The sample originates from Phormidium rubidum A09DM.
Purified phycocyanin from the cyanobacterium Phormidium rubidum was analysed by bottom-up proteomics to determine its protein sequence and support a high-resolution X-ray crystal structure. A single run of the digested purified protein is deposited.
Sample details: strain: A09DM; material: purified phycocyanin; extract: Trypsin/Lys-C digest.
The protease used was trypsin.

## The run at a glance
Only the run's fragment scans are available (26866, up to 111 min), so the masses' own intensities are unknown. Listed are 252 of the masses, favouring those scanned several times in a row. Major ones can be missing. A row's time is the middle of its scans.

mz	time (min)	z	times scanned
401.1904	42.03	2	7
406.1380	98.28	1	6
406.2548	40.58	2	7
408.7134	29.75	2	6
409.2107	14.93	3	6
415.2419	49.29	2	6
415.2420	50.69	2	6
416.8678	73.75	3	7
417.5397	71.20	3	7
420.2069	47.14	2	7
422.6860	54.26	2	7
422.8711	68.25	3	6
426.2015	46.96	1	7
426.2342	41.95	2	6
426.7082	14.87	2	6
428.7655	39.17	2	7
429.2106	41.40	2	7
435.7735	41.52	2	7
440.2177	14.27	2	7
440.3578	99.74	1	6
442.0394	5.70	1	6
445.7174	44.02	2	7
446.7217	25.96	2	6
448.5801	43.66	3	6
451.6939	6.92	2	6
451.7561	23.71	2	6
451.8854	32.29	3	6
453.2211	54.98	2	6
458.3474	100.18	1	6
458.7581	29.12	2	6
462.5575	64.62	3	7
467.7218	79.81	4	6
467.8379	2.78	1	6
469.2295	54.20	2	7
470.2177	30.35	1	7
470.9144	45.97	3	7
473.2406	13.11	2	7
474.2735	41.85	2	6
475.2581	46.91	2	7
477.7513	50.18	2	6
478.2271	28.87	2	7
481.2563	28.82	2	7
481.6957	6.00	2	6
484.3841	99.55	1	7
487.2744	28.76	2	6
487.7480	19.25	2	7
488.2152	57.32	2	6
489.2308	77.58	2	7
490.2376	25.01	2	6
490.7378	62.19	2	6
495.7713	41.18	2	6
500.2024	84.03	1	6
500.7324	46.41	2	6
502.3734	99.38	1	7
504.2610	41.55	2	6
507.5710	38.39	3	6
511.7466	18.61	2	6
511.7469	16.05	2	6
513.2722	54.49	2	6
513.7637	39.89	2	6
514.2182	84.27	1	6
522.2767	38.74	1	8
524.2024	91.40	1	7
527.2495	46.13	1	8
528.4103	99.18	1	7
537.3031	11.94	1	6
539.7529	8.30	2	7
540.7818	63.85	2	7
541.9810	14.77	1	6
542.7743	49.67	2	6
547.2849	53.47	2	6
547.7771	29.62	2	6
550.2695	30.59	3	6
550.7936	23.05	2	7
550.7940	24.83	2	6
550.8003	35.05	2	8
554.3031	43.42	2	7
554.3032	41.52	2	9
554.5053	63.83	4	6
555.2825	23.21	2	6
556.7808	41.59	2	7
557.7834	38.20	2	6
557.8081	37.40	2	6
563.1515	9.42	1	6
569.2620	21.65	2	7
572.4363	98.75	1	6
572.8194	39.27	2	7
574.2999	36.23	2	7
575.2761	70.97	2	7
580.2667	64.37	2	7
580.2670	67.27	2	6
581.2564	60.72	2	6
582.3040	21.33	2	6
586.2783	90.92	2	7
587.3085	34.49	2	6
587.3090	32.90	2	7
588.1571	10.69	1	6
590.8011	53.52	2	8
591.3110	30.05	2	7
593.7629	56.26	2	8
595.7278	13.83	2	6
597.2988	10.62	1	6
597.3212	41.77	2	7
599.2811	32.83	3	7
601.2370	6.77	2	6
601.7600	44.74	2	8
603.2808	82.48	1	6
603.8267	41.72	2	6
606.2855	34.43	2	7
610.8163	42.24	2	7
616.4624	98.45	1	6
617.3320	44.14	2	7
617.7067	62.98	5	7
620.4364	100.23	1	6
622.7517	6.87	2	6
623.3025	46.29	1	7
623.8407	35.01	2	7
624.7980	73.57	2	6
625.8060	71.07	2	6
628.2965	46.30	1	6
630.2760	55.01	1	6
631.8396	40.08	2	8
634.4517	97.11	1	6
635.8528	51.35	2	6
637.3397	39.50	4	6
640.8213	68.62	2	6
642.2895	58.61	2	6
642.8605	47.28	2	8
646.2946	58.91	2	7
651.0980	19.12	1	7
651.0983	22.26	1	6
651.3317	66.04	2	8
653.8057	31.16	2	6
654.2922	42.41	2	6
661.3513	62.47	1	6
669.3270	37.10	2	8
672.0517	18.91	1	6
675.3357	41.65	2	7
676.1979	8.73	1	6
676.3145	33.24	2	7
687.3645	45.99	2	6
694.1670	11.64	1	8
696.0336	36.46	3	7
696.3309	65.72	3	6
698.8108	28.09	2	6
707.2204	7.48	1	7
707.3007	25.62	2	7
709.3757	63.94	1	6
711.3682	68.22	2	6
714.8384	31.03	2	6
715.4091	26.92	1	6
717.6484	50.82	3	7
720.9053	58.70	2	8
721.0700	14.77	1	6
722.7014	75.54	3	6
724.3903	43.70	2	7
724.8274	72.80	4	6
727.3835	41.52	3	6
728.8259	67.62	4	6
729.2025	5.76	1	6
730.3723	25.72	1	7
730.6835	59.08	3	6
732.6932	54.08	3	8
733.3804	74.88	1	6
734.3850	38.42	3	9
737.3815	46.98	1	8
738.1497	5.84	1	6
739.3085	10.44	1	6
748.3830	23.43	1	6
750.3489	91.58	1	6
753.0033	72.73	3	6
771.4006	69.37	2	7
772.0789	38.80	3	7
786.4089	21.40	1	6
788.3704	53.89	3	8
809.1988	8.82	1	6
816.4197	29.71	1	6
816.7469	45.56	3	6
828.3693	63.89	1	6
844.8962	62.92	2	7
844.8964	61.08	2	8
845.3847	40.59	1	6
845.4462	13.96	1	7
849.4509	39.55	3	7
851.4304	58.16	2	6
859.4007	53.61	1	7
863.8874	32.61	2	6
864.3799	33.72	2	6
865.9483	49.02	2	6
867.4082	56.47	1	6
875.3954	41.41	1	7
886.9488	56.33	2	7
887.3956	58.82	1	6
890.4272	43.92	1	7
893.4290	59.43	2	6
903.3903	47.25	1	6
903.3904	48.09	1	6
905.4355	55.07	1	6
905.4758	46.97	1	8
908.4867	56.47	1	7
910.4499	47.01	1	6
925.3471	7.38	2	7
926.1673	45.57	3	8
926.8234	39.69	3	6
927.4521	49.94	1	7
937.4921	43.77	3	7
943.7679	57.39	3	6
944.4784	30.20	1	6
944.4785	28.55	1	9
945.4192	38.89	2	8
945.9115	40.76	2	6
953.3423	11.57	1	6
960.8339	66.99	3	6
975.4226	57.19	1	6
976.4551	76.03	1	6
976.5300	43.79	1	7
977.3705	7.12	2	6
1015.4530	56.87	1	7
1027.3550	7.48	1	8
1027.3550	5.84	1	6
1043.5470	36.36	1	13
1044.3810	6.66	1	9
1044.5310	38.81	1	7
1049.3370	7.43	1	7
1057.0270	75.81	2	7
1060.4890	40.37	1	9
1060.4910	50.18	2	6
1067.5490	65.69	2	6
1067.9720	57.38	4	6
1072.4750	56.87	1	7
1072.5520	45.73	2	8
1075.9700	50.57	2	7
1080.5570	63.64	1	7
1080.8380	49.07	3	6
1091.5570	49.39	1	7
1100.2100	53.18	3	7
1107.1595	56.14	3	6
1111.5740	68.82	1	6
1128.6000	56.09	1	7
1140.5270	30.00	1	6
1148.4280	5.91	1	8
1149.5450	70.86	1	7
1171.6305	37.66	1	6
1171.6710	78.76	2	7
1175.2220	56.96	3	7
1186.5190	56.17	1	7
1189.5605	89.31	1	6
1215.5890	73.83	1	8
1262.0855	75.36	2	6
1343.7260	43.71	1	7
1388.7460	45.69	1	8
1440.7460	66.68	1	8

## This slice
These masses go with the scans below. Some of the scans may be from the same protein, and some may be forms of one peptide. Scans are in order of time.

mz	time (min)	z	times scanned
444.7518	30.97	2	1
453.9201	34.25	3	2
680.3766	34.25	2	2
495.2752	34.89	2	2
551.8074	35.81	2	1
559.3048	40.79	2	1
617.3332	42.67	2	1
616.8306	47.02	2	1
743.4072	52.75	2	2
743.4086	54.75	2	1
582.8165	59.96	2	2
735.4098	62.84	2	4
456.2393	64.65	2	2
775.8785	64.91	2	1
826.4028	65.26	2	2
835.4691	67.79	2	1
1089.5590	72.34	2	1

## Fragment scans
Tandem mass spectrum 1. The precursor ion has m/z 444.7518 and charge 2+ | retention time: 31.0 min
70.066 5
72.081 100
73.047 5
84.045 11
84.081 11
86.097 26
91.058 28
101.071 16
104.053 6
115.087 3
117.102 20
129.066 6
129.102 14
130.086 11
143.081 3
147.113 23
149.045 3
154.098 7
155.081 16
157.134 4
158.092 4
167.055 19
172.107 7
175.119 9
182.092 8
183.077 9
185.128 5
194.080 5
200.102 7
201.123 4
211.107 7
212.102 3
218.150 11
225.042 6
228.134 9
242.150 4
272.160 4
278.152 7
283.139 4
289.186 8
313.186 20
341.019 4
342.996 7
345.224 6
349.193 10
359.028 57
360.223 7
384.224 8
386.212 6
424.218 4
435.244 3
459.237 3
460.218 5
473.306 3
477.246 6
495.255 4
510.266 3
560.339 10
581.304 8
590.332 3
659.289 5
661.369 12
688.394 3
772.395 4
Peptide matches: {"VQAIQAMK": "99%"}
Source protein: Allophycocyanin (apcB, A0A078K4M9, Phormidium rubidum)
What each peak is: 72.081 = imm. V | 84.045 = imm. Q-NH3 | 84.081 = imm. K-NH3 | 86.097 = imm. L/I | 101.071 = imm. Q | 104.053 = imm. M | 129.102 = y1-H2O | 130.086 = y1-NH3 | 147.113 = y1 | 211.107 = b2-NH3 | 228.134 = b2 | 278.152 = y2 | 313.186 = int(QAI) | 349.193 = y3 | 384.224 = int(AIQA) | 459.237 = y4-H2O | 460.218 = y4-NH3 | 477.246 = y4 | 590.332 = y5 | 661.369 = y6 | 772.395 = y7-NH3

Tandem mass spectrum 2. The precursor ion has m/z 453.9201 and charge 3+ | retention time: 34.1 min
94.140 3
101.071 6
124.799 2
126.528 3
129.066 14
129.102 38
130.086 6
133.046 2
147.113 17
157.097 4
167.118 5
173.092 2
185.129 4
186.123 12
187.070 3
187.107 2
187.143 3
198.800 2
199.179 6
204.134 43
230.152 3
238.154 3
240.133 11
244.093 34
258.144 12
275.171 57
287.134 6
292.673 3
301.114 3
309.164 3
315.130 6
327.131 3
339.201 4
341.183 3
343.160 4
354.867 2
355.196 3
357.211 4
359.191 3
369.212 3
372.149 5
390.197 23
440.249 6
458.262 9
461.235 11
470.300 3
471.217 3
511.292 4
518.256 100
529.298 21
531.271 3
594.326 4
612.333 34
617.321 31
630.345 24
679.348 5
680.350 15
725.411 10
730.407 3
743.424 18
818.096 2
Peptide matches: {"KEVTATLVGADAGK": "99%"}
Source protein: Allophycocyanin (apcB, A0A078K4M9, Phormidium rubidum)
What each peak is: 101.071 = int(GA-CO) | 129.066 = int(GA) | 129.102 = y1-H2O | 130.086 = y1-NH3 | 147.113 = y1 | 157.097 = int(VG) | 173.092 = int(TA) | 186.123 = y2-H2O | 187.070 = int(AD) | 187.107 = y2-NH3 | 204.134 = y2 | 230.152 = a2 | 240.133 = b2-H2O | 244.093 = int(GAD) | 258.144 = b2 | 275.171 = y3 | 309.164 = y7^2 | 315.130 = int(GADA) | 339.201 = b3-H2O | 343.160 = int(VGAD) | 357.211 = b3 | 390.197 = y4 | 440.249 = b4-H2O | 458.262 = b4 | 461.235 = y5 | 511.292 = b5-H2O | 518.256 = y6 | 529.298 = b5 | 612.333 = b6-H2O | 617.321 = y7 | 630.345 = b6 | 725.411 = b7-H2O | 730.407 = y8 | 743.424 = b7

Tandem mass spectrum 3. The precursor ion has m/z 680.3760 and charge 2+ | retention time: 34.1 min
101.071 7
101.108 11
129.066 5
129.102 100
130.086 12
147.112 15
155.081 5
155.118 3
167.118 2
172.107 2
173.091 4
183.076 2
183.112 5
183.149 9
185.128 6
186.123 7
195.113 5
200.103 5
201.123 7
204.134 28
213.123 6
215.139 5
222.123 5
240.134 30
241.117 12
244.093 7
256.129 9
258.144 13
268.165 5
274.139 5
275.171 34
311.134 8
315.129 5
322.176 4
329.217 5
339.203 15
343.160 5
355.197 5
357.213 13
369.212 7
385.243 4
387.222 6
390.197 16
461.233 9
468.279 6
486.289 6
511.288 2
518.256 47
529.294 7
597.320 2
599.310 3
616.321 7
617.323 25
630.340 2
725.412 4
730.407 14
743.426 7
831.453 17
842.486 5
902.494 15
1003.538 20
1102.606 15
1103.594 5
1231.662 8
The same neutral mass as scan 2, at another charge and at about the same time. The peaks in common include scan 2's y1, y2, y3, y4, y5, y6, y7 and y8.
Peptide matches: {"KEVTATLVGADAGK": "99%"}
Source protein: Allophycocyanin (apcB, A0A078K4M9, Phormidium rubidum)
What each peak is: 101.071 = int(GA-CO) | 101.108 = a1 | 129.066 = int(GA) | 129.102 = y1-H2O | 130.086 = y1-NH3 | 147.112 = y1 | 155.081 = int(TA-H2O) | 173.091 = int(TA) | 183.112 = int(VT-H2O) | 186.123 = y2-H2O | 201.123 = int(VT) | 204.134 = y2 | 215.139 = int(TL) | 240.134 = b2-H2O | 241.117 = b2-NH3 | 244.093 = int(GAD) | 256.129 = int(TAT-H2O) | 258.144 = b2 | 274.139 = int(TAT) | 275.171 = y3 | 315.129 = int(GADA) | 329.217 = a3 | 339.203 = b3-H2O | 343.160 = int(VGAD) | 357.213 = b3 | 385.243 = int(ATLV) | 387.222 = int(TATL) | 390.197 = y4 | 461.233 = y5 | 511.288 = b5-H2O | 518.256 = y6 | 529.294 = b5 | 599.310 = y7-H2O | 617.323 = y7 | 630.340 = b6 | 725.412 = b7-H2O | 730.407 = y8 | 743.426 = b7 | 831.453 = y9 | 902.494 = y10 | 1003.538 = y11 | 1102.606 = y12

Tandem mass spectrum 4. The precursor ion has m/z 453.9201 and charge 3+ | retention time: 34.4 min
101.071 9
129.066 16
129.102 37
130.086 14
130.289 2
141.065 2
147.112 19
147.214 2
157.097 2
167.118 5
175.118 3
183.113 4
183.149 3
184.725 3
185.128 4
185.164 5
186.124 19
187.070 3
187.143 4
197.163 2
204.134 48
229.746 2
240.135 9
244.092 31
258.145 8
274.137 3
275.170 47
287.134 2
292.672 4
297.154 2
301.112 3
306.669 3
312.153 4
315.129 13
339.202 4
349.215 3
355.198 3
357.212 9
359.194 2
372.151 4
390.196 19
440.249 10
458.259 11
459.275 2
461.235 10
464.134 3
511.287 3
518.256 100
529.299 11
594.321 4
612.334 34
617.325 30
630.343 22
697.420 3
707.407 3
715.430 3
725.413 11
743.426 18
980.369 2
Same precursor as scan 2 and at about the same time. Shared peaks include that scan's b7, y1, y2, y3, y4, y5, y6 and y7.
Peptide matches: {"KEVTATLVGADAGK": "99%"}
Source protein: Allophycocyanin (apcB, A0A078K4M9, Phormidium rubidum)
What each peak is: 101.071 = int(GA-CO) | 129.066 = int(GA) | 129.102 = y1-H2O | 130.086 = y1-NH3 | 147.112 = y1 | 157.097 = int(VG) | 186.124 = y2-H2O | 187.070 = int(AD) | 204.134 = y2 | 240.135 = b2-H2O | 244.092 = int(GAD) | 258.145 = b2 | 274.137 = int(TAT) | 275.170 = y3 | 306.669 = b6-H2O^2 | 315.129 = int(GADA) | 339.202 = b3-H2O | 357.212 = b3 | 390.196 = y4 | 440.249 = b4-H2O | 458.259 = b4 | 461.235 = y5 | 511.287 = b5-H2O | 518.256 = y6 | 529.299 = b5 | 612.334 = b6-H2O | 617.325 = y7 | 630.343 = b6 | 715.430 = a7 | 725.413 = b7-H2O | 743.426 = b7

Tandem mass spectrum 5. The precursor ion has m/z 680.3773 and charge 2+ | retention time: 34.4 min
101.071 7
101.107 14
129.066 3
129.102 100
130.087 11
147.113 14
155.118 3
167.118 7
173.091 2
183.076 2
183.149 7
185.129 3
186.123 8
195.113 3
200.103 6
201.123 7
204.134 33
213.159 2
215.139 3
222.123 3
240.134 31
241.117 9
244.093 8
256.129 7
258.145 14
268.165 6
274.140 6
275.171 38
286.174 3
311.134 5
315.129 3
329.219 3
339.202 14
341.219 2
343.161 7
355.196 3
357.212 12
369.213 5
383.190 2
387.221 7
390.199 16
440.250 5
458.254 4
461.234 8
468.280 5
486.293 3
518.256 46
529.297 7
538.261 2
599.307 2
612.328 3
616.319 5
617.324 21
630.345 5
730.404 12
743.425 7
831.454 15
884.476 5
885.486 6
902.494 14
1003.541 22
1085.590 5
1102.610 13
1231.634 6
The same neutral mass as scan 2, at another charge and at about the same time. Recurring here: that scan's y1, y2, y3, y4, y5, y6, y7 and y8.
Peptide matches: {"KEVTATLVGADAGK": "99%"}
Source protein: Allophycocyanin (apcB, A0A078K4M9, Phormidium rubidum)
What each peak is: 101.071 = int(GA-CO) | 101.107 = a1 | 129.066 = int(GA) | 129.102 = y1-H2O | 130.087 = y1-NH3 | 147.113 = y1 | 173.091 = int(TA) | 186.123 = y2-H2O | 201.123 = int(VT) | 204.134 = y2 | 213.159 = int(LV) | 215.139 = int(TL) | 240.134 = b2-H2O | 241.117 = b2-NH3 | 244.093 = int(GAD) | 256.129 = int(TAT-H2O) | 258.145 = b2 | 268.165 = int(ATL-H2O) | 274.140 = int(TAT) | 275.171 = y3 | 286.174 = int(ATL) | 315.129 = int(GADA) | 329.219 = a3 | 339.202 = b3-H2O | 341.219 = int(LVGA) | 343.161 = int(VGAD) | 357.212 = b3 | 387.221 = int(TATL) | 390.199 = y4 | 440.250 = b4-H2O | 461.234 = y5 | 518.256 = y6 | 529.297 = b5 | 612.328 = b6-H2O | 617.324 = y7 | 630.345 = b6 | 730.404 = y8 | 743.425 = b7 | 831.454 = y9 | 884.476 = y10-H2O | 902.494 = y10 | 1003.541 = y11 | 1085.590 = b11 | 1102.610 = y12

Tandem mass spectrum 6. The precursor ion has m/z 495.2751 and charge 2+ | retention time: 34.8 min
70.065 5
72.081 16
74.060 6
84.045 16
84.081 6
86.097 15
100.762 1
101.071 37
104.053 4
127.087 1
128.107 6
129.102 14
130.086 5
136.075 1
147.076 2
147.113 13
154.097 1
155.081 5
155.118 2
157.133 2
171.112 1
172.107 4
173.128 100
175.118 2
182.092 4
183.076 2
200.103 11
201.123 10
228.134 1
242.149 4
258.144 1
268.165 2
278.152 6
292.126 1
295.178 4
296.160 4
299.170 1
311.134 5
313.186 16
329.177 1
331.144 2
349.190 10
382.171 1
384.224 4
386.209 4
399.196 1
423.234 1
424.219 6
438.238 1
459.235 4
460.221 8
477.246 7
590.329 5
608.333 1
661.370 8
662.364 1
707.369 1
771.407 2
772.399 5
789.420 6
Relative to scan 1, this peptide measures about 101.05 Da heavier. Recurring here: that scan's y1, y2, y3, y4, y5 and y6. Shifted by that mass: scan 1's b2 to 329.177 (b3 here).
Peptide matches: {"TVQAIQAMK": "99%"}
Source protein: Allophycocyanin (apcB, A0A078K4M9, Phormidium rubidum)
What each peak is: 72.081 = imm. V | 74.060 = a1 | 84.045 = imm. Q-NH3 | 84.081 = imm. K-NH3 | 86.097 = imm. L/I | 101.071 = imm. Q | 104.053 = imm. M | 129.102 = y1-H2O | 130.086 = y1-NH3 | 147.113 = y1 | 172.107 = int(QA-CO) | 173.128 = a2 | 200.103 = int(QA) | 201.123 = b2 | 228.134 = int(VQ) | 242.149 = int(IQ) | 278.152 = y2 | 299.170 = int(VQA) | 313.186 = int(QAI) | 329.177 = b3 | 331.144 = int(QAM) | 349.190 = y3 | 384.224 = int(AIQA) | 459.235 = y4-H2O | 460.221 = y4-NH3 | 477.246 = y4 | 590.329 = y5 | 661.370 = y6 | 772.399 = y7-NH3 | 789.420 = y7

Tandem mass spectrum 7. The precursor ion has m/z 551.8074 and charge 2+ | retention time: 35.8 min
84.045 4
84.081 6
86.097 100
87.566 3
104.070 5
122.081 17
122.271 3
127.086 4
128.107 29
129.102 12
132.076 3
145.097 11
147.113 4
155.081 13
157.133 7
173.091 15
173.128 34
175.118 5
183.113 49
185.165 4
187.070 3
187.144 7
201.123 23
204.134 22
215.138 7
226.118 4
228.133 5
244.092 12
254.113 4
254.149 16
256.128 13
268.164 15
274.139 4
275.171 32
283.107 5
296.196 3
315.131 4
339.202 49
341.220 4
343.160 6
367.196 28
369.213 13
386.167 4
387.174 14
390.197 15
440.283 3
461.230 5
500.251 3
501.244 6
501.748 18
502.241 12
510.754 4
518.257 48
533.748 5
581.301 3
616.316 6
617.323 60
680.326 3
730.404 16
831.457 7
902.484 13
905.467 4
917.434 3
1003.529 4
Compared with scan 3, the neutral mass is about 257.14 Da lighter. Recurring here: scan 3's y4, y5, y6, y7, y8, y9, y10 and y11.
Peptide matches: {"VTATLVGADAGK": "99%"}
Source protein: Allophycocyanin (apcB, A0A078K4M9, Phormidium rubidum)
What each peak is: 84.081 = imm. K-NH3 | 86.097 = imm. L/I | 129.102 = y1-H2O | 145.097 = int(TA-CO) | 147.113 = y1 | 155.081 = int(TA-H2O) | 173.091 = int(TA) | 173.128 = a2 | 183.113 = b2-H2O | 187.070 = int(AD) | 187.144 = int(TL-CO) | 201.123 = b2 | 204.134 = y2 | 215.138 = int(TL) | 228.133 = int(VGA) | 244.092 = int(GAD) | 254.149 = b3-H2O | 256.128 = int(TAT-H2O) | 274.139 = int(TAT) | 275.171 = y3 | 315.131 = int(GADA) | 341.220 = int(LVGA) | 343.160 = int(VGAD) | 390.197 = y4 | 461.230 = y5 | 500.251 = y6-H2O | 518.257 = y6 | 617.323 = y7 | 730.404 = y8 | 831.457 = y9 | 902.484 = y10 | 1003.529 = y11

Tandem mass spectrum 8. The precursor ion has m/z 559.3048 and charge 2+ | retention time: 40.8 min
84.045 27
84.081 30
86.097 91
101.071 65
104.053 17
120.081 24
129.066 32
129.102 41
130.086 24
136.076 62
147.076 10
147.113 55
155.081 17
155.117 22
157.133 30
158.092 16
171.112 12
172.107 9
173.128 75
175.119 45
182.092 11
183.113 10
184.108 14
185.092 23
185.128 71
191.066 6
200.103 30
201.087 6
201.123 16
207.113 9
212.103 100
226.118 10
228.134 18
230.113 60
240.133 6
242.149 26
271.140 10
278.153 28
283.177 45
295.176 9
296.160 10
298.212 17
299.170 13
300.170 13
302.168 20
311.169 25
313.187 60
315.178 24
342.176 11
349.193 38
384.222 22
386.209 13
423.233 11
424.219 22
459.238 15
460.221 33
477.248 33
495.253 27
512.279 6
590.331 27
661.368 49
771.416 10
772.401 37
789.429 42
Against scan 6, this peptide measures about 128.06 Da heavier. Recurring here: that scan's y1, y2, y3, y4, y5, y6 and y7.
Peptide matches: {"GATVQAIQAMK": "99%"}
Source protein: Allophycocyanin (apcB, A0A078K4M9, Phormidium rubidum)
What each peak is: 84.045 = imm. Q-NH3 | 84.081 = imm. K-NH3 | 86.097 = imm. L/I | 101.071 = a2 | 104.053 = imm. M | 129.066 = b2 | 129.102 = y1-H2O | 130.086 = y1-NH3 | 147.113 = y1 | 157.133 = int(AI-CO) | 172.107 = int(QA-CO) | 173.128 = int(TV-CO) | 183.113 = int(TV-H2O) | 185.128 = int(AI) | 200.103 = int(QA) | 201.123 = int(TV) | 212.103 = b3-H2O | 228.134 = int(VQ) | 230.113 = b3 | 242.149 = int(IQ) | 278.153 = y2 | 299.170 = int(VQA) | 311.169 = b4-H2O | 313.187 = int(QAI) | 349.193 = y3 | 384.222 = int(AIQA) | 459.238 = y4-H2O | 460.221 = y4-NH3 | 477.248 = y4 | 590.331 = y5 | 661.368 = y6 | 772.401 = y7-NH3 | 789.429 = y7

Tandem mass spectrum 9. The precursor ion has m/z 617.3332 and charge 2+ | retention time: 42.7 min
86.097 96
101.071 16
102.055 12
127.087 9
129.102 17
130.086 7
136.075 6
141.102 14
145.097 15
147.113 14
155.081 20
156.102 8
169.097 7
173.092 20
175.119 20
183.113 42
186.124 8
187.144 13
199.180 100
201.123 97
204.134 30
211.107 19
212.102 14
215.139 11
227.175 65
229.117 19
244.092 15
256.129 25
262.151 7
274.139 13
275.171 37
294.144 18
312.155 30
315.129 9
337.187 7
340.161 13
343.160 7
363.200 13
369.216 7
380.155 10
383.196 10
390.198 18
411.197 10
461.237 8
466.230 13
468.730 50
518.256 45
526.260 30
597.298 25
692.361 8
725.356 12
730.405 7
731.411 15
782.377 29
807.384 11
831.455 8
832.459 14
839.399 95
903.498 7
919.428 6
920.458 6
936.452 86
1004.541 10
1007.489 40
Peptide matches: {"EVTATLVGADAGK at M+2": "99%"}
Source protein: Allophycocyanin (apcB, A0A078K4M9, Phormidium rubidum)
What each peak is: 86.097 = imm. L/I | 102.055 = a1 | 129.102 = y1-H2O | 130.086 = y1-NH3 | 147.113 = y1 | 186.124 = y2-H2O | 201.123 = a2 | 204.134 = y2 | 211.107 = b2-H2O | 229.117 = b2 | 244.092 = int(GAD) | 256.129 = int(TAT-H2O) | 274.139 = int(TAT) | 275.171 = y3 | 312.155 = b3-H2O | 315.129 = int(GADA) | 343.160 = int(VGAD) | 383.196 = b4-H2O | 390.198 = y4 | 461.237 = y5 | 518.256 = y6 | 730.405 = y8 | 731.411 = y8 isotope | 831.455 = y9 | 832.459 = y9 isotope

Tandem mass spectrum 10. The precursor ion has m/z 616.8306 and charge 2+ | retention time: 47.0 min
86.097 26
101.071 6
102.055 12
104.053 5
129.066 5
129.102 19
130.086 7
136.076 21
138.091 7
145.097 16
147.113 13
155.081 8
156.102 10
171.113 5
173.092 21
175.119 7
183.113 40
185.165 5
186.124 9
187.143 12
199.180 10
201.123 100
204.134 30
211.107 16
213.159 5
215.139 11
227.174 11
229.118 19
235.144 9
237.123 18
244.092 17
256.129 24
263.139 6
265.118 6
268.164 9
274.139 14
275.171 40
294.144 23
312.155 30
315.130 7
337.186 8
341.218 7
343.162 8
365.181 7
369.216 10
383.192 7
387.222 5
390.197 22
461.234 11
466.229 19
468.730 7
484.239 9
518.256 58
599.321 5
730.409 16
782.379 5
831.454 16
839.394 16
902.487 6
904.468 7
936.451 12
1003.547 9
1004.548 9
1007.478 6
Peptide matches: {"EVTATLVGADAGK at M+1": "99%"}
Source protein: Allophycocyanin (apcB, A0A078K4M9, Phormidium rubidum)
What each peak is: 86.097 = imm. L/I | 101.071 = int(GA-CO) | 102.055 = a1 | 129.066 = int(GA) | 129.102 = y1-H2O | 130.086 = y1-NH3 | 145.097 = int(TA-CO) | 147.113 = y1 | 155.081 = int(TA-H2O) | 173.092 = int(TA) | 185.165 = int(LV-CO) | 186.124 = y2-H2O | 187.143 = int(TL-CO) | 201.123 = a2 | 204.134 = y2 | 211.107 = b2-H2O | 213.159 = int(LV) | 215.139 = int(TL) | 229.118 = b2 | 244.092 = int(GAD) | 256.129 = int(TAT-H2O) | 274.139 = int(TAT) | 275.171 = y3 | 312.155 = b3-H2O | 315.130 = int(GADA) | 341.218 = int(LVGA) | 343.162 = int(VGAD) | 383.192 = b4-H2O | 387.222 = int(TATL) | 390.197 = y4 | 461.234 = y5 | 484.239 = b5-H2O | 518.256 = y6 | 730.409 = y8 | 831.454 = y9 | 902.487 = y10 | 1003.547 = y11 | 1004.548 = y11 isotope

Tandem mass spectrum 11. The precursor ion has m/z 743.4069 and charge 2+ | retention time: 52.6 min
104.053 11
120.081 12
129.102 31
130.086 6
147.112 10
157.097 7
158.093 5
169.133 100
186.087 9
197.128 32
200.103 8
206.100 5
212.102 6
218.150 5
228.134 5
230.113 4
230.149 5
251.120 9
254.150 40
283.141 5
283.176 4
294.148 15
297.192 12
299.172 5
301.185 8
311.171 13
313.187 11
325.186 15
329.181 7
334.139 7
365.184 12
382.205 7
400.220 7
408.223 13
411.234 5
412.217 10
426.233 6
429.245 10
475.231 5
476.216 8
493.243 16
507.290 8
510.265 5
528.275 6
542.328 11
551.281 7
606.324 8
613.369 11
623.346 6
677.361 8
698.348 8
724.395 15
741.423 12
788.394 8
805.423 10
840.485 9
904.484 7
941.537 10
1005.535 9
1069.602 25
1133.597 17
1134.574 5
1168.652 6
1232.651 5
Peptide matches: {"GVPVGATVQAIQAM(+15.99)K": "99%"}
Source protein: Allophycocyanin (apcB, A0A078K4M9, Phormidium rubidum)
What each peak is: 104.053 = imm. M | 129.102 = a2 | 130.086 = y1-NH3 | 147.112 = y1 | 157.097 = b2 | 212.102 = int(GAT-H2O) | 228.134 = int(VGA) | 230.113 = int(GAT) | 230.149 = y2-CH4SO | 254.150 = b3 | 294.148 = y2 | 299.172 = int(VQA) | 301.185 = y3-CH4SO | 311.171 = int(TVQ-H2O) | 313.187 = int(QAI) | 325.186 = int(PVGA) | 329.181 = int(TVQ) | 365.184 = y3 | 400.220 = int(ATVQ) | 426.233 = int(PVGAT) | 429.245 = y4-CH4SO | 475.231 = y4-H2O | 476.216 = y4-NH3 | 493.243 = y4 | 542.328 = y5-CH4SO | 606.324 = y5 | 613.369 = y6-CH4SO | 677.361 = y6 | 741.423 = y7-CH4SO | 788.394 = y7-NH3 | 805.423 = y7 | 840.485 = y8-CH4SO | 904.484 = y8 | 941.537 = y9-CH4SO | 1005.535 = y9 | 1069.602 = y11-CH4SO | 1133.597 = y11 | 1232.651 = y12

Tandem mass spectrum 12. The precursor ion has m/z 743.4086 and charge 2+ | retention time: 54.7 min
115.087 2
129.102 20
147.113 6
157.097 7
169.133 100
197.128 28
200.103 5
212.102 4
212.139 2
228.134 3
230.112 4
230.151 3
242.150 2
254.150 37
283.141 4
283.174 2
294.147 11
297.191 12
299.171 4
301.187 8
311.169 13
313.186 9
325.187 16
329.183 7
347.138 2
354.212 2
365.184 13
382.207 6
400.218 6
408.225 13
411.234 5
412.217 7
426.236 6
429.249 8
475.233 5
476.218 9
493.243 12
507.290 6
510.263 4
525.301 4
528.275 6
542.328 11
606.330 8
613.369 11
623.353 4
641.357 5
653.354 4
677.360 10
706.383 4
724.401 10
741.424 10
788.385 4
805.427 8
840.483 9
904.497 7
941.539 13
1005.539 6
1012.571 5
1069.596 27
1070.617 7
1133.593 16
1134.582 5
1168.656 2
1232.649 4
The same precursor as scan 11, but 2 min later. The peaks in common include scan 11's y4, y5, y6, y7, y8, y9, y11 and y12.
Peptide matches: {"GVPVGATVQAIQAM(+15.99)K": "99%"}
Source protein: Allophycocyanin (apcB, A0A078K4M9, Phormidium rubidum)
What each peak is: 129.102 = a2 | 147.113 = y1 | 157.097 = b2 | 212.102 = int(GAT-H2O) | 228.134 = int(VGA) | 230.112 = int(GAT) | 230.151 = y2-CH4SO | 254.150 = b3 | 294.147 = y2 | 299.171 = int(VQA) | 301.187 = y3-CH4SO | 311.169 = int(TVQ-H2O) | 313.186 = int(QAI) | 325.187 = int(PVGA) | 329.183 = int(TVQ) | 347.138 = int(QAM(+15.99)) | 365.184 = y3 | 400.218 = int(ATVQ) | 426.236 = int(PVGAT) | 475.233 = y4-H2O | 476.218 = y4-NH3 | 493.243 = y4 | 525.301 = int(PVGATV) | 542.328 = y5-CH4SO | 606.330 = y5 | 613.369 = y6-CH4SO | 677.360 = y6 | 706.383 = y14-NH3^2 | 741.424 = y7-CH4SO | 805.427 = y7 | 904.497 = y8 | 941.539 = y9-CH4SO | 1005.539 = y9 | 1012.571 = y10-CH4SO | 1069.596 = y11-CH4SO | 1133.593 = y11 | 1232.649 = y12

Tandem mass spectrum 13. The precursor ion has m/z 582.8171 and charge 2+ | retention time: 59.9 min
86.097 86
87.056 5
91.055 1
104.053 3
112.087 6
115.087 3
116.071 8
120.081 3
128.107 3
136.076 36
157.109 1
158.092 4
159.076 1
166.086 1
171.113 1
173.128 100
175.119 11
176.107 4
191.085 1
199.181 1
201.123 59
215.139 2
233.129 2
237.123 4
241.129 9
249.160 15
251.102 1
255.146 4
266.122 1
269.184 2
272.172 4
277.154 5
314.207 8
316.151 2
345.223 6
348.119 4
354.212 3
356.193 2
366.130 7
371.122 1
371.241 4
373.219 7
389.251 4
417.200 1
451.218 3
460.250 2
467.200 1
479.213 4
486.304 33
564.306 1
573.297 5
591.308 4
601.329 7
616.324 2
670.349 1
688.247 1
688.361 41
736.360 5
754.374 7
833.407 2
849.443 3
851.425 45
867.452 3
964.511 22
Peptide matches: {"SLLYSDITRP": "99%"}
Source protein: Allophycocyanin (apcB, A0A078K4M9, Phormidium rubidum)
What each peak is: 86.097 = imm. L/I | 112.087 = imm. R-NH3 | 116.071 = y1 | 136.076 = imm. Y | 173.128 = a2 | 201.123 = b2 | 215.139 = int(IT) | 249.160 = int(LY-CO) | 251.102 = int(YS) | 255.146 = y2-NH3 | 272.172 = y2 | 277.154 = int(LY) | 314.207 = b3 | 316.151 = int(SDI) | 348.119 = int(YSD-H2O) | 356.193 = y3-NH3 | 366.130 = int(YSD) | 371.241 = int(ITR) | 373.219 = y3 | 417.200 = int(SDIT) | 479.213 = int(LYSD) | 486.304 = y4 | 564.306 = b5 | 601.329 = y5 | 670.349 = y6-H2O | 688.361 = y6 | 833.407 = y7-H2O | 851.425 = y7 | 964.511 = y8

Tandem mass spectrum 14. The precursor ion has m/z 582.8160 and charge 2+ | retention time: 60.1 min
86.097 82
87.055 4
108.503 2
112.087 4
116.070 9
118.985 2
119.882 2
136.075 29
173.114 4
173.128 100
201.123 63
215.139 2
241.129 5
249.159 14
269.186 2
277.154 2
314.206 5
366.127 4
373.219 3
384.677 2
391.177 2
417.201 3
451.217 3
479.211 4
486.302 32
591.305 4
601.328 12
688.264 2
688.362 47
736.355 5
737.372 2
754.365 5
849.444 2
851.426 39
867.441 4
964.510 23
Same precursor as scan 13 and at about the same time. The peaks in common include that scan's b3, y1, y3, y4, y5, y6, y7 and y8.
Peptide matches: {"SLLYSDITRP": "99%"}
Source protein: Allophycocyanin (apcB, A0A078K4M9, Phormidium rubidum)
What each peak is: 86.097 = imm. L/I | 112.087 = imm. R-NH3 | 116.070 = y1 | 136.075 = imm. Y | 173.128 = a2 | 201.123 = b2 | 215.139 = int(IT) | 249.159 = int(LY-CO) | 277.154 = int(LY) | 314.206 = b3 | 366.127 = int(YSD) | 373.219 = y3 | 417.201 = int(SDIT) | 479.211 = int(LYSD) | 486.302 = y4 | 601.328 = y5 | 688.362 = y6 | 851.426 = y7 | 964.510 = y8

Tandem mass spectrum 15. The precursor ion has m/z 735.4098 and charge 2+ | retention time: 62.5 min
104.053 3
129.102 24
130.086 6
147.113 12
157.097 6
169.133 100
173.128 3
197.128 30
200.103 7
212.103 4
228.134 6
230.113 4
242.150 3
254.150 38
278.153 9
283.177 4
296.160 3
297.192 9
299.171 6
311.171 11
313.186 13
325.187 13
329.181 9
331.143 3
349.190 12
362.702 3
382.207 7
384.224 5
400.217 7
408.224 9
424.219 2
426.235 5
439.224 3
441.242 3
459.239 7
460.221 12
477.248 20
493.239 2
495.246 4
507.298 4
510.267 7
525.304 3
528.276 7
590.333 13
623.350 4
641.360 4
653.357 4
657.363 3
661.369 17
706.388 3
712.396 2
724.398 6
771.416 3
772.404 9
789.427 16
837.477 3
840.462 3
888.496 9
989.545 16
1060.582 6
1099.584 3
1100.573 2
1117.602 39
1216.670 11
Relative to scan 11, the neutral mass is about 15.99 Da lighter. Shared peaks include that scan's b2, b3 and y1. Moved by the same mass: that scan's y2 to 278.153, y3 to 349.190, y4 to 477.248, y5 to 590.333, y6 to 661.369.
Peptide matches: {"GVPVGATVQAIQAMK": "99%"}
Source protein: Allophycocyanin (apcB, A0A078K4M9, Phormidium rubidum)
What each peak is: 104.053 = imm. M | 129.102 = a2 | 130.086 = y1-NH3 | 147.113 = y1 | 157.097 = b2 | 169.133 = int(VP-CO) | 197.128 = int(VP) | 200.103 = int(QA) | 212.103 = int(GAT-H2O) | 228.134 = int(VQ) | 230.113 = int(GAT) | 242.150 = int(IQ) | 254.150 = b3 | 278.153 = y2 | 299.171 = int(VQA) | 311.171 = int(TVQ-H2O) | 313.186 = int(QAI) | 325.187 = int(PVGA) | 329.181 = int(TVQ) | 331.143 = int(QAM) | 349.190 = y3 | 384.224 = int(AIQA) | 400.217 = int(ATVQ) | 426.235 = int(PVGAT) | 441.242 = int(QAIQ) | 459.239 = y4-H2O | 460.221 = y4-NH3 | 477.248 = y4 | 525.304 = int(PVGATV) | 590.333 = y5 | 657.363 = y13^2 | 661.369 = y6 | 772.404 = y7-NH3 | 789.427 = y7 | 888.496 = y8 | 989.545 = y9 | 1060.582 = y10 | 1099.584 = y11-H2O | 1100.573 = y11-NH3 | 1117.602 = y11 | 1216.670 = y12

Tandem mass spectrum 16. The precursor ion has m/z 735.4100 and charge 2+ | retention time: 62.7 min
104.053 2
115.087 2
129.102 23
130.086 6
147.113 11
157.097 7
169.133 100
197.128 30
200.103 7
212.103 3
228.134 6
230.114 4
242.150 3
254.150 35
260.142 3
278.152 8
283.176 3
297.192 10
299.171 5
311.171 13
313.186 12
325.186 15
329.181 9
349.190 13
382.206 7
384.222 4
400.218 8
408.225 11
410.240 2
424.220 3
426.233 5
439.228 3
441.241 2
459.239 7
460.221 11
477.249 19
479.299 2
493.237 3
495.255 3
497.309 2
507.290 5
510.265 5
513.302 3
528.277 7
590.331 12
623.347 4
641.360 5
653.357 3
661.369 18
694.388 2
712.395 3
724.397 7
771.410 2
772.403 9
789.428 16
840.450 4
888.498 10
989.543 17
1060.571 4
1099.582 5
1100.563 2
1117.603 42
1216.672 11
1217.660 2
The same precursor as scan 15 and at about the same time. Recurring here: that scan's y4, y5, y6, y7, y8, y9, y11 and y12.
Peptide matches: {"GVPVGATVQAIQAMK": "99%"}
Source protein: Allophycocyanin (apcB, A0A078K4M9, Phormidium rubidum)
What each peak is: 104.053 = imm. M | 129.102 = a2 | 130.086 = y1-NH3 | 147.113 = y1 | 157.097 = b2 | 169.133 = int(VP-CO) | 197.128 = int(VP) | 200.103 = int(QA) | 212.103 = int(GAT-H2O) | 228.134 = int(VQ) | 230.114 = int(GAT) | 242.150 = int(IQ) | 254.150 = b3 | 260.142 = y2-H2O | 278.152 = y2 | 299.171 = int(VQA) | 311.171 = int(TVQ-H2O) | 313.186 = int(QAI) | 325.186 = int(PVGA) | 329.181 = int(TVQ) | 349.190 = y3 | 384.222 = int(AIQA) | 400.218 = int(ATVQ) | 410.240 = b5 | 426.233 = int(PVGAT) | 459.239 = y4-H2O | 460.221 = y4-NH3 | 477.249 = y4 | 590.331 = y5 | 661.369 = y6 | 772.403 = y7-NH3 | 789.428 = y7 | 888.498 = y8 | 989.543 = y9 | 1099.582 = y11-H2O | 1117.603 = y11 | 1216.672 = y12

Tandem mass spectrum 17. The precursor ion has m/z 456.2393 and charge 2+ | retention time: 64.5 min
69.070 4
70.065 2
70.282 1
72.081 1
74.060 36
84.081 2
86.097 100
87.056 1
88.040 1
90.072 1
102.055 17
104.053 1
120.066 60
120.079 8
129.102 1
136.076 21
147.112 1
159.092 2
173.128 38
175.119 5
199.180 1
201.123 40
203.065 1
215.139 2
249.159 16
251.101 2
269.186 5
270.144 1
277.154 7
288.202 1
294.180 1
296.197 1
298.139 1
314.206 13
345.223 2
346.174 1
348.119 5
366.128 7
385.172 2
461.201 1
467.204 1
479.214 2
Peptide matches: no confident match

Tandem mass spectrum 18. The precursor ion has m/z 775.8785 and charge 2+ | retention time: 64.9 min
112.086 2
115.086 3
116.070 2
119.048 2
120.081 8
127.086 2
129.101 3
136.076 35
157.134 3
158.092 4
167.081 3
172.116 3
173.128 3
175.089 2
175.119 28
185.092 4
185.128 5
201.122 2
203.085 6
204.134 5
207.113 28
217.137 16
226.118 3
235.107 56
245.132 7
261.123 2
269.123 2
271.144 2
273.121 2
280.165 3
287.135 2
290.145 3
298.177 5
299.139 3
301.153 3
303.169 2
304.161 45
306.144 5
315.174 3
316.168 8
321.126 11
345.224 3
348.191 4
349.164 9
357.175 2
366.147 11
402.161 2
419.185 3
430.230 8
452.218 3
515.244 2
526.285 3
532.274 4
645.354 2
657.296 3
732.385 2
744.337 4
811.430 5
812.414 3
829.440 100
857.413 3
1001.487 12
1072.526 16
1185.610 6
Peptide matches: {"YAMLAGDPSILDER": "99%"}
Source protein: Allophycocyanin (apcB, A0A078K4M9, Phormidium rubidum)
What each peak is: 112.086 = imm. R-NH3 | 136.076 = imm. Y | 157.134 = int(LA-CO) | 158.092 = y1-NH3 | 167.081 = int(PS-H2O) | 173.128 = int(SI-CO) | 175.089 = int(AM-CO) | 175.119 = y1 | 185.092 = int(PS) | 185.128 = int(LA) | 201.122 = int(SI) | 203.085 = int(AM) | 207.113 = a2 | 217.137 = int(ML-CO) | 235.107 = b2 | 245.132 = int(ML) | 280.165 = int(PSI-H2O) | 287.135 = y2-NH3 | 298.177 = int(PSI) | 304.161 = y2 | 316.168 = int(AML) | 357.175 = int(LAGD) | 366.147 = b3 | 402.161 = y3-NH3 | 419.185 = y3 | 515.244 = y4-NH3 | 526.285 = int(PSILD) | 532.274 = y4 | 645.354 = y5 | 732.385 = y6 | 811.430 = y7-H2O | 812.414 = y7-NH3 | 829.440 = y7 | 1001.487 = y9 | 1072.526 = y10 | 1185.610 = y11

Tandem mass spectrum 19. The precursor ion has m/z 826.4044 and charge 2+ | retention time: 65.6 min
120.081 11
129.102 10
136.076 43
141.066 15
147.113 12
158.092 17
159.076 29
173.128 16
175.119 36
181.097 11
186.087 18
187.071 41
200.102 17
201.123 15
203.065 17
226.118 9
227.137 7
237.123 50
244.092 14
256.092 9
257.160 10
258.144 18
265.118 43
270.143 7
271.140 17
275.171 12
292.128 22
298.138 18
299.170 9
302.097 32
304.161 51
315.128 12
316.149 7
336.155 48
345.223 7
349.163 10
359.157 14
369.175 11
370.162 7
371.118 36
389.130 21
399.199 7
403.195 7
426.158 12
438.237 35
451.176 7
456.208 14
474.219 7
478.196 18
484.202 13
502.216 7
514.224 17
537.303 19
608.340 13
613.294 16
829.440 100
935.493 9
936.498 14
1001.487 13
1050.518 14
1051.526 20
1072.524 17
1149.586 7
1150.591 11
Relative to scan 18, this peptide measures about 101.05 Da heavier. Shared peaks include scan 18's y1, y2, y7, y9 and y10. Moved by the same mass: that scan's b2 to 336.155 (b3 here).
Peptide matches: {"TYAMLAGDPSILDER": "99%"}
Source protein: Allophycocyanin (apcB, A0A078K4M9, Phormidium rubidum)
What each peak is: 136.076 = imm. Y | 158.092 = y1-NH3 | 175.119 = y1 | 237.123 = a2 | 244.092 = int(AGD) | 265.118 = b2 | 304.161 = y2 | 336.155 = b3 | 829.440 = y7 | 1001.487 = y9 | 1072.524 = y10

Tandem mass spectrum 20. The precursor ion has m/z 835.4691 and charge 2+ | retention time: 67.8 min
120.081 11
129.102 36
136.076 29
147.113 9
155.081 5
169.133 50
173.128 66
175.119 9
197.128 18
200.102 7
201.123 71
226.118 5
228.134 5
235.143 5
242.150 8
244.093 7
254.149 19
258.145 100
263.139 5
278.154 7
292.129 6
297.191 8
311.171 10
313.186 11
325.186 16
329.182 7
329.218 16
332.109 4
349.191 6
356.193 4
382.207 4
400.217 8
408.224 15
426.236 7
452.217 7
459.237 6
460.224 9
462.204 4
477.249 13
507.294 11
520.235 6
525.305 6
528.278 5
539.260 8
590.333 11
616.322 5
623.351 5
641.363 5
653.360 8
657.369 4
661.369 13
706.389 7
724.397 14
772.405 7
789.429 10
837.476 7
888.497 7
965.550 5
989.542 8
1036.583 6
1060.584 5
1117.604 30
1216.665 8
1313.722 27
Relative to scan 16, this peptide measures about 200.12 Da heavier. Recurring here: that scan's y4, y5, y6, y7, y8, y9, y11 and y12.
Peptide matches: {"SLGVPVGATVQAIQAMK": "99%"}
Source protein: Allophycocyanin (apcB, A0A078K4M9, Phormidium rubidum)
What each peak is: 129.102 = y1-H2O | 147.113 = y1 | 169.133 = int(VP-CO) | 173.128 = a2 | 197.128 = int(VP) | 200.102 = int(QA) | 201.123 = b2 | 228.134 = int(VQ) | 242.150 = int(IQ) | 254.149 = int(GVP) | 258.145 = b3 | 278.154 = y2 | 311.171 = int(TVQ-H2O) | 313.186 = int(QAI) | 325.186 = int(PVGA) | 329.182 = int(TVQ) | 349.191 = y3 | 400.217 = int(ATVQ) | 426.236 = int(PVGAT) | 459.237 = y4-H2O | 460.224 = y4-NH3 | 477.249 = y4 | 525.305 = int(PVGATV) | 590.333 = y5 | 657.369 = y13^2 | 661.369 = y6 | 772.405 = y7-NH3 | 789.429 = y7 | 888.497 = y8 | 989.542 = y9 | 1060.584 = y10 | 1117.604 = y11 | 1216.665 = y12 | 1313.722 = y13

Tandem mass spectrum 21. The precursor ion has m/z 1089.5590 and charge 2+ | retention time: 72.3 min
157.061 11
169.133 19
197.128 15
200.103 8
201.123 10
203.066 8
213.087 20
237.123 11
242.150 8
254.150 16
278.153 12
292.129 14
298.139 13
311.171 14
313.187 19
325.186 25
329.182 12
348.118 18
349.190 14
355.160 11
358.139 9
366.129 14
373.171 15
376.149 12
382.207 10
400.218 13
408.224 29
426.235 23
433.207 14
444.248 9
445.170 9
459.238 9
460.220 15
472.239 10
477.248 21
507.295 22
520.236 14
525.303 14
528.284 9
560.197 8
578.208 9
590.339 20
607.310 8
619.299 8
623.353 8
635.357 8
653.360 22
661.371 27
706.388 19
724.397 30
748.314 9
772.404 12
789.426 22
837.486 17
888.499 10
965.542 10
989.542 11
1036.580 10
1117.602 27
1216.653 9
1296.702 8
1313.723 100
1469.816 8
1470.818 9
Against scan 20, this peptide measures about 508.18 Da heavier. Recurring here: scan 20's y4, y5, y6, y7, y8, y9, y11 and y13.
Peptide matches: {"ETYN(+0.98)SLGVPVGATVQAIQAMK": "90%"}
Source protein: Allophycocyanin (apcB, A0A078K4M9, Phormidium rubidum)
What each peak is: 213.087 = b2-H2O | 254.150 = int(GVP) | 278.153 = y2 | 311.171 = int(TVQ-H2O) | 313.187 = int(QAI) | 325.186 = int(PVGA) | 329.182 = int(TVQ) | 348.118 = int(YN(+0.98)S-H2O) | 349.190 = y3 | 366.129 = int(YN(+0.98)S) | 373.171 = int(N(+0.98)SLG) | 376.149 = b3-H2O | 400.218 = int(ATVQ) | 426.235 = int(PVGAT) | 459.238 = y4-H2O | 460.220 = y4-NH3 | 477.248 = y4 | 525.303 = int(PVGATV) | 578.208 = b5-H2O | 590.339 = y5 | 661.371 = y6 | 748.314 = b7-H2O | 772.404 = y7-NH3 | 789.426 = y7 | 888.499 = y8 | 989.542 = y9 | 1117.602 = y11 | 1296.702 = y13-NH3 | 1313.723 = y13 | 1469.816 = y15 | 1470.818 = y15 isotope

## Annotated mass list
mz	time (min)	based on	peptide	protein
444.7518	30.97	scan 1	VQAIQAMK	apcB
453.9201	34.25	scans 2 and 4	KEVTATLVGADAGK	apcB
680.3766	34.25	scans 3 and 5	KEVTATLVGADAGK	apcB
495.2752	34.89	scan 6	TVQAIQAMK	apcB
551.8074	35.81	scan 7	VTATLVGADAGK	apcB
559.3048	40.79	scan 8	GATVQAIQAMK	apcB
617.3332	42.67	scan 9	EVTATLVGADAGK at M+2	apcB
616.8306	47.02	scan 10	EVTATLVGADAGK at M+1	apcB
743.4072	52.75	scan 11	GVPVGATVQAIQAM(+15.99)K	apcB
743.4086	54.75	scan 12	GVPVGATVQAIQAM(+15.99)K	apcB
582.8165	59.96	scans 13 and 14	SLLYSDITRP	apcB
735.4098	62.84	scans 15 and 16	GVPVGATVQAIQAMK	apcB
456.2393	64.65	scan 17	unlabelled	-
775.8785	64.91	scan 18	YAMLAGDPSILDER	apcB
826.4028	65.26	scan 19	TYAMLAGDPSILDER	apcB
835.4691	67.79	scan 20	SLGVPVGATVQAIQAMK	apcB
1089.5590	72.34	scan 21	ETYN(+0.98)SLGVPVGATVQAIQAMK	apcB

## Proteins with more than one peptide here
- Scans 1, 2, 3, 4, 5, 6, 7, 8, 9, 10, 11, 12, 13, 14, 15, 16, 18, 19, 20 and 21: 12 peptides of Allophycocyanin (apcB, A0A078K4M9, Phormidium rubidum). These scans cover residues 59-68, 93-107 and 114-147 of its 155 residues.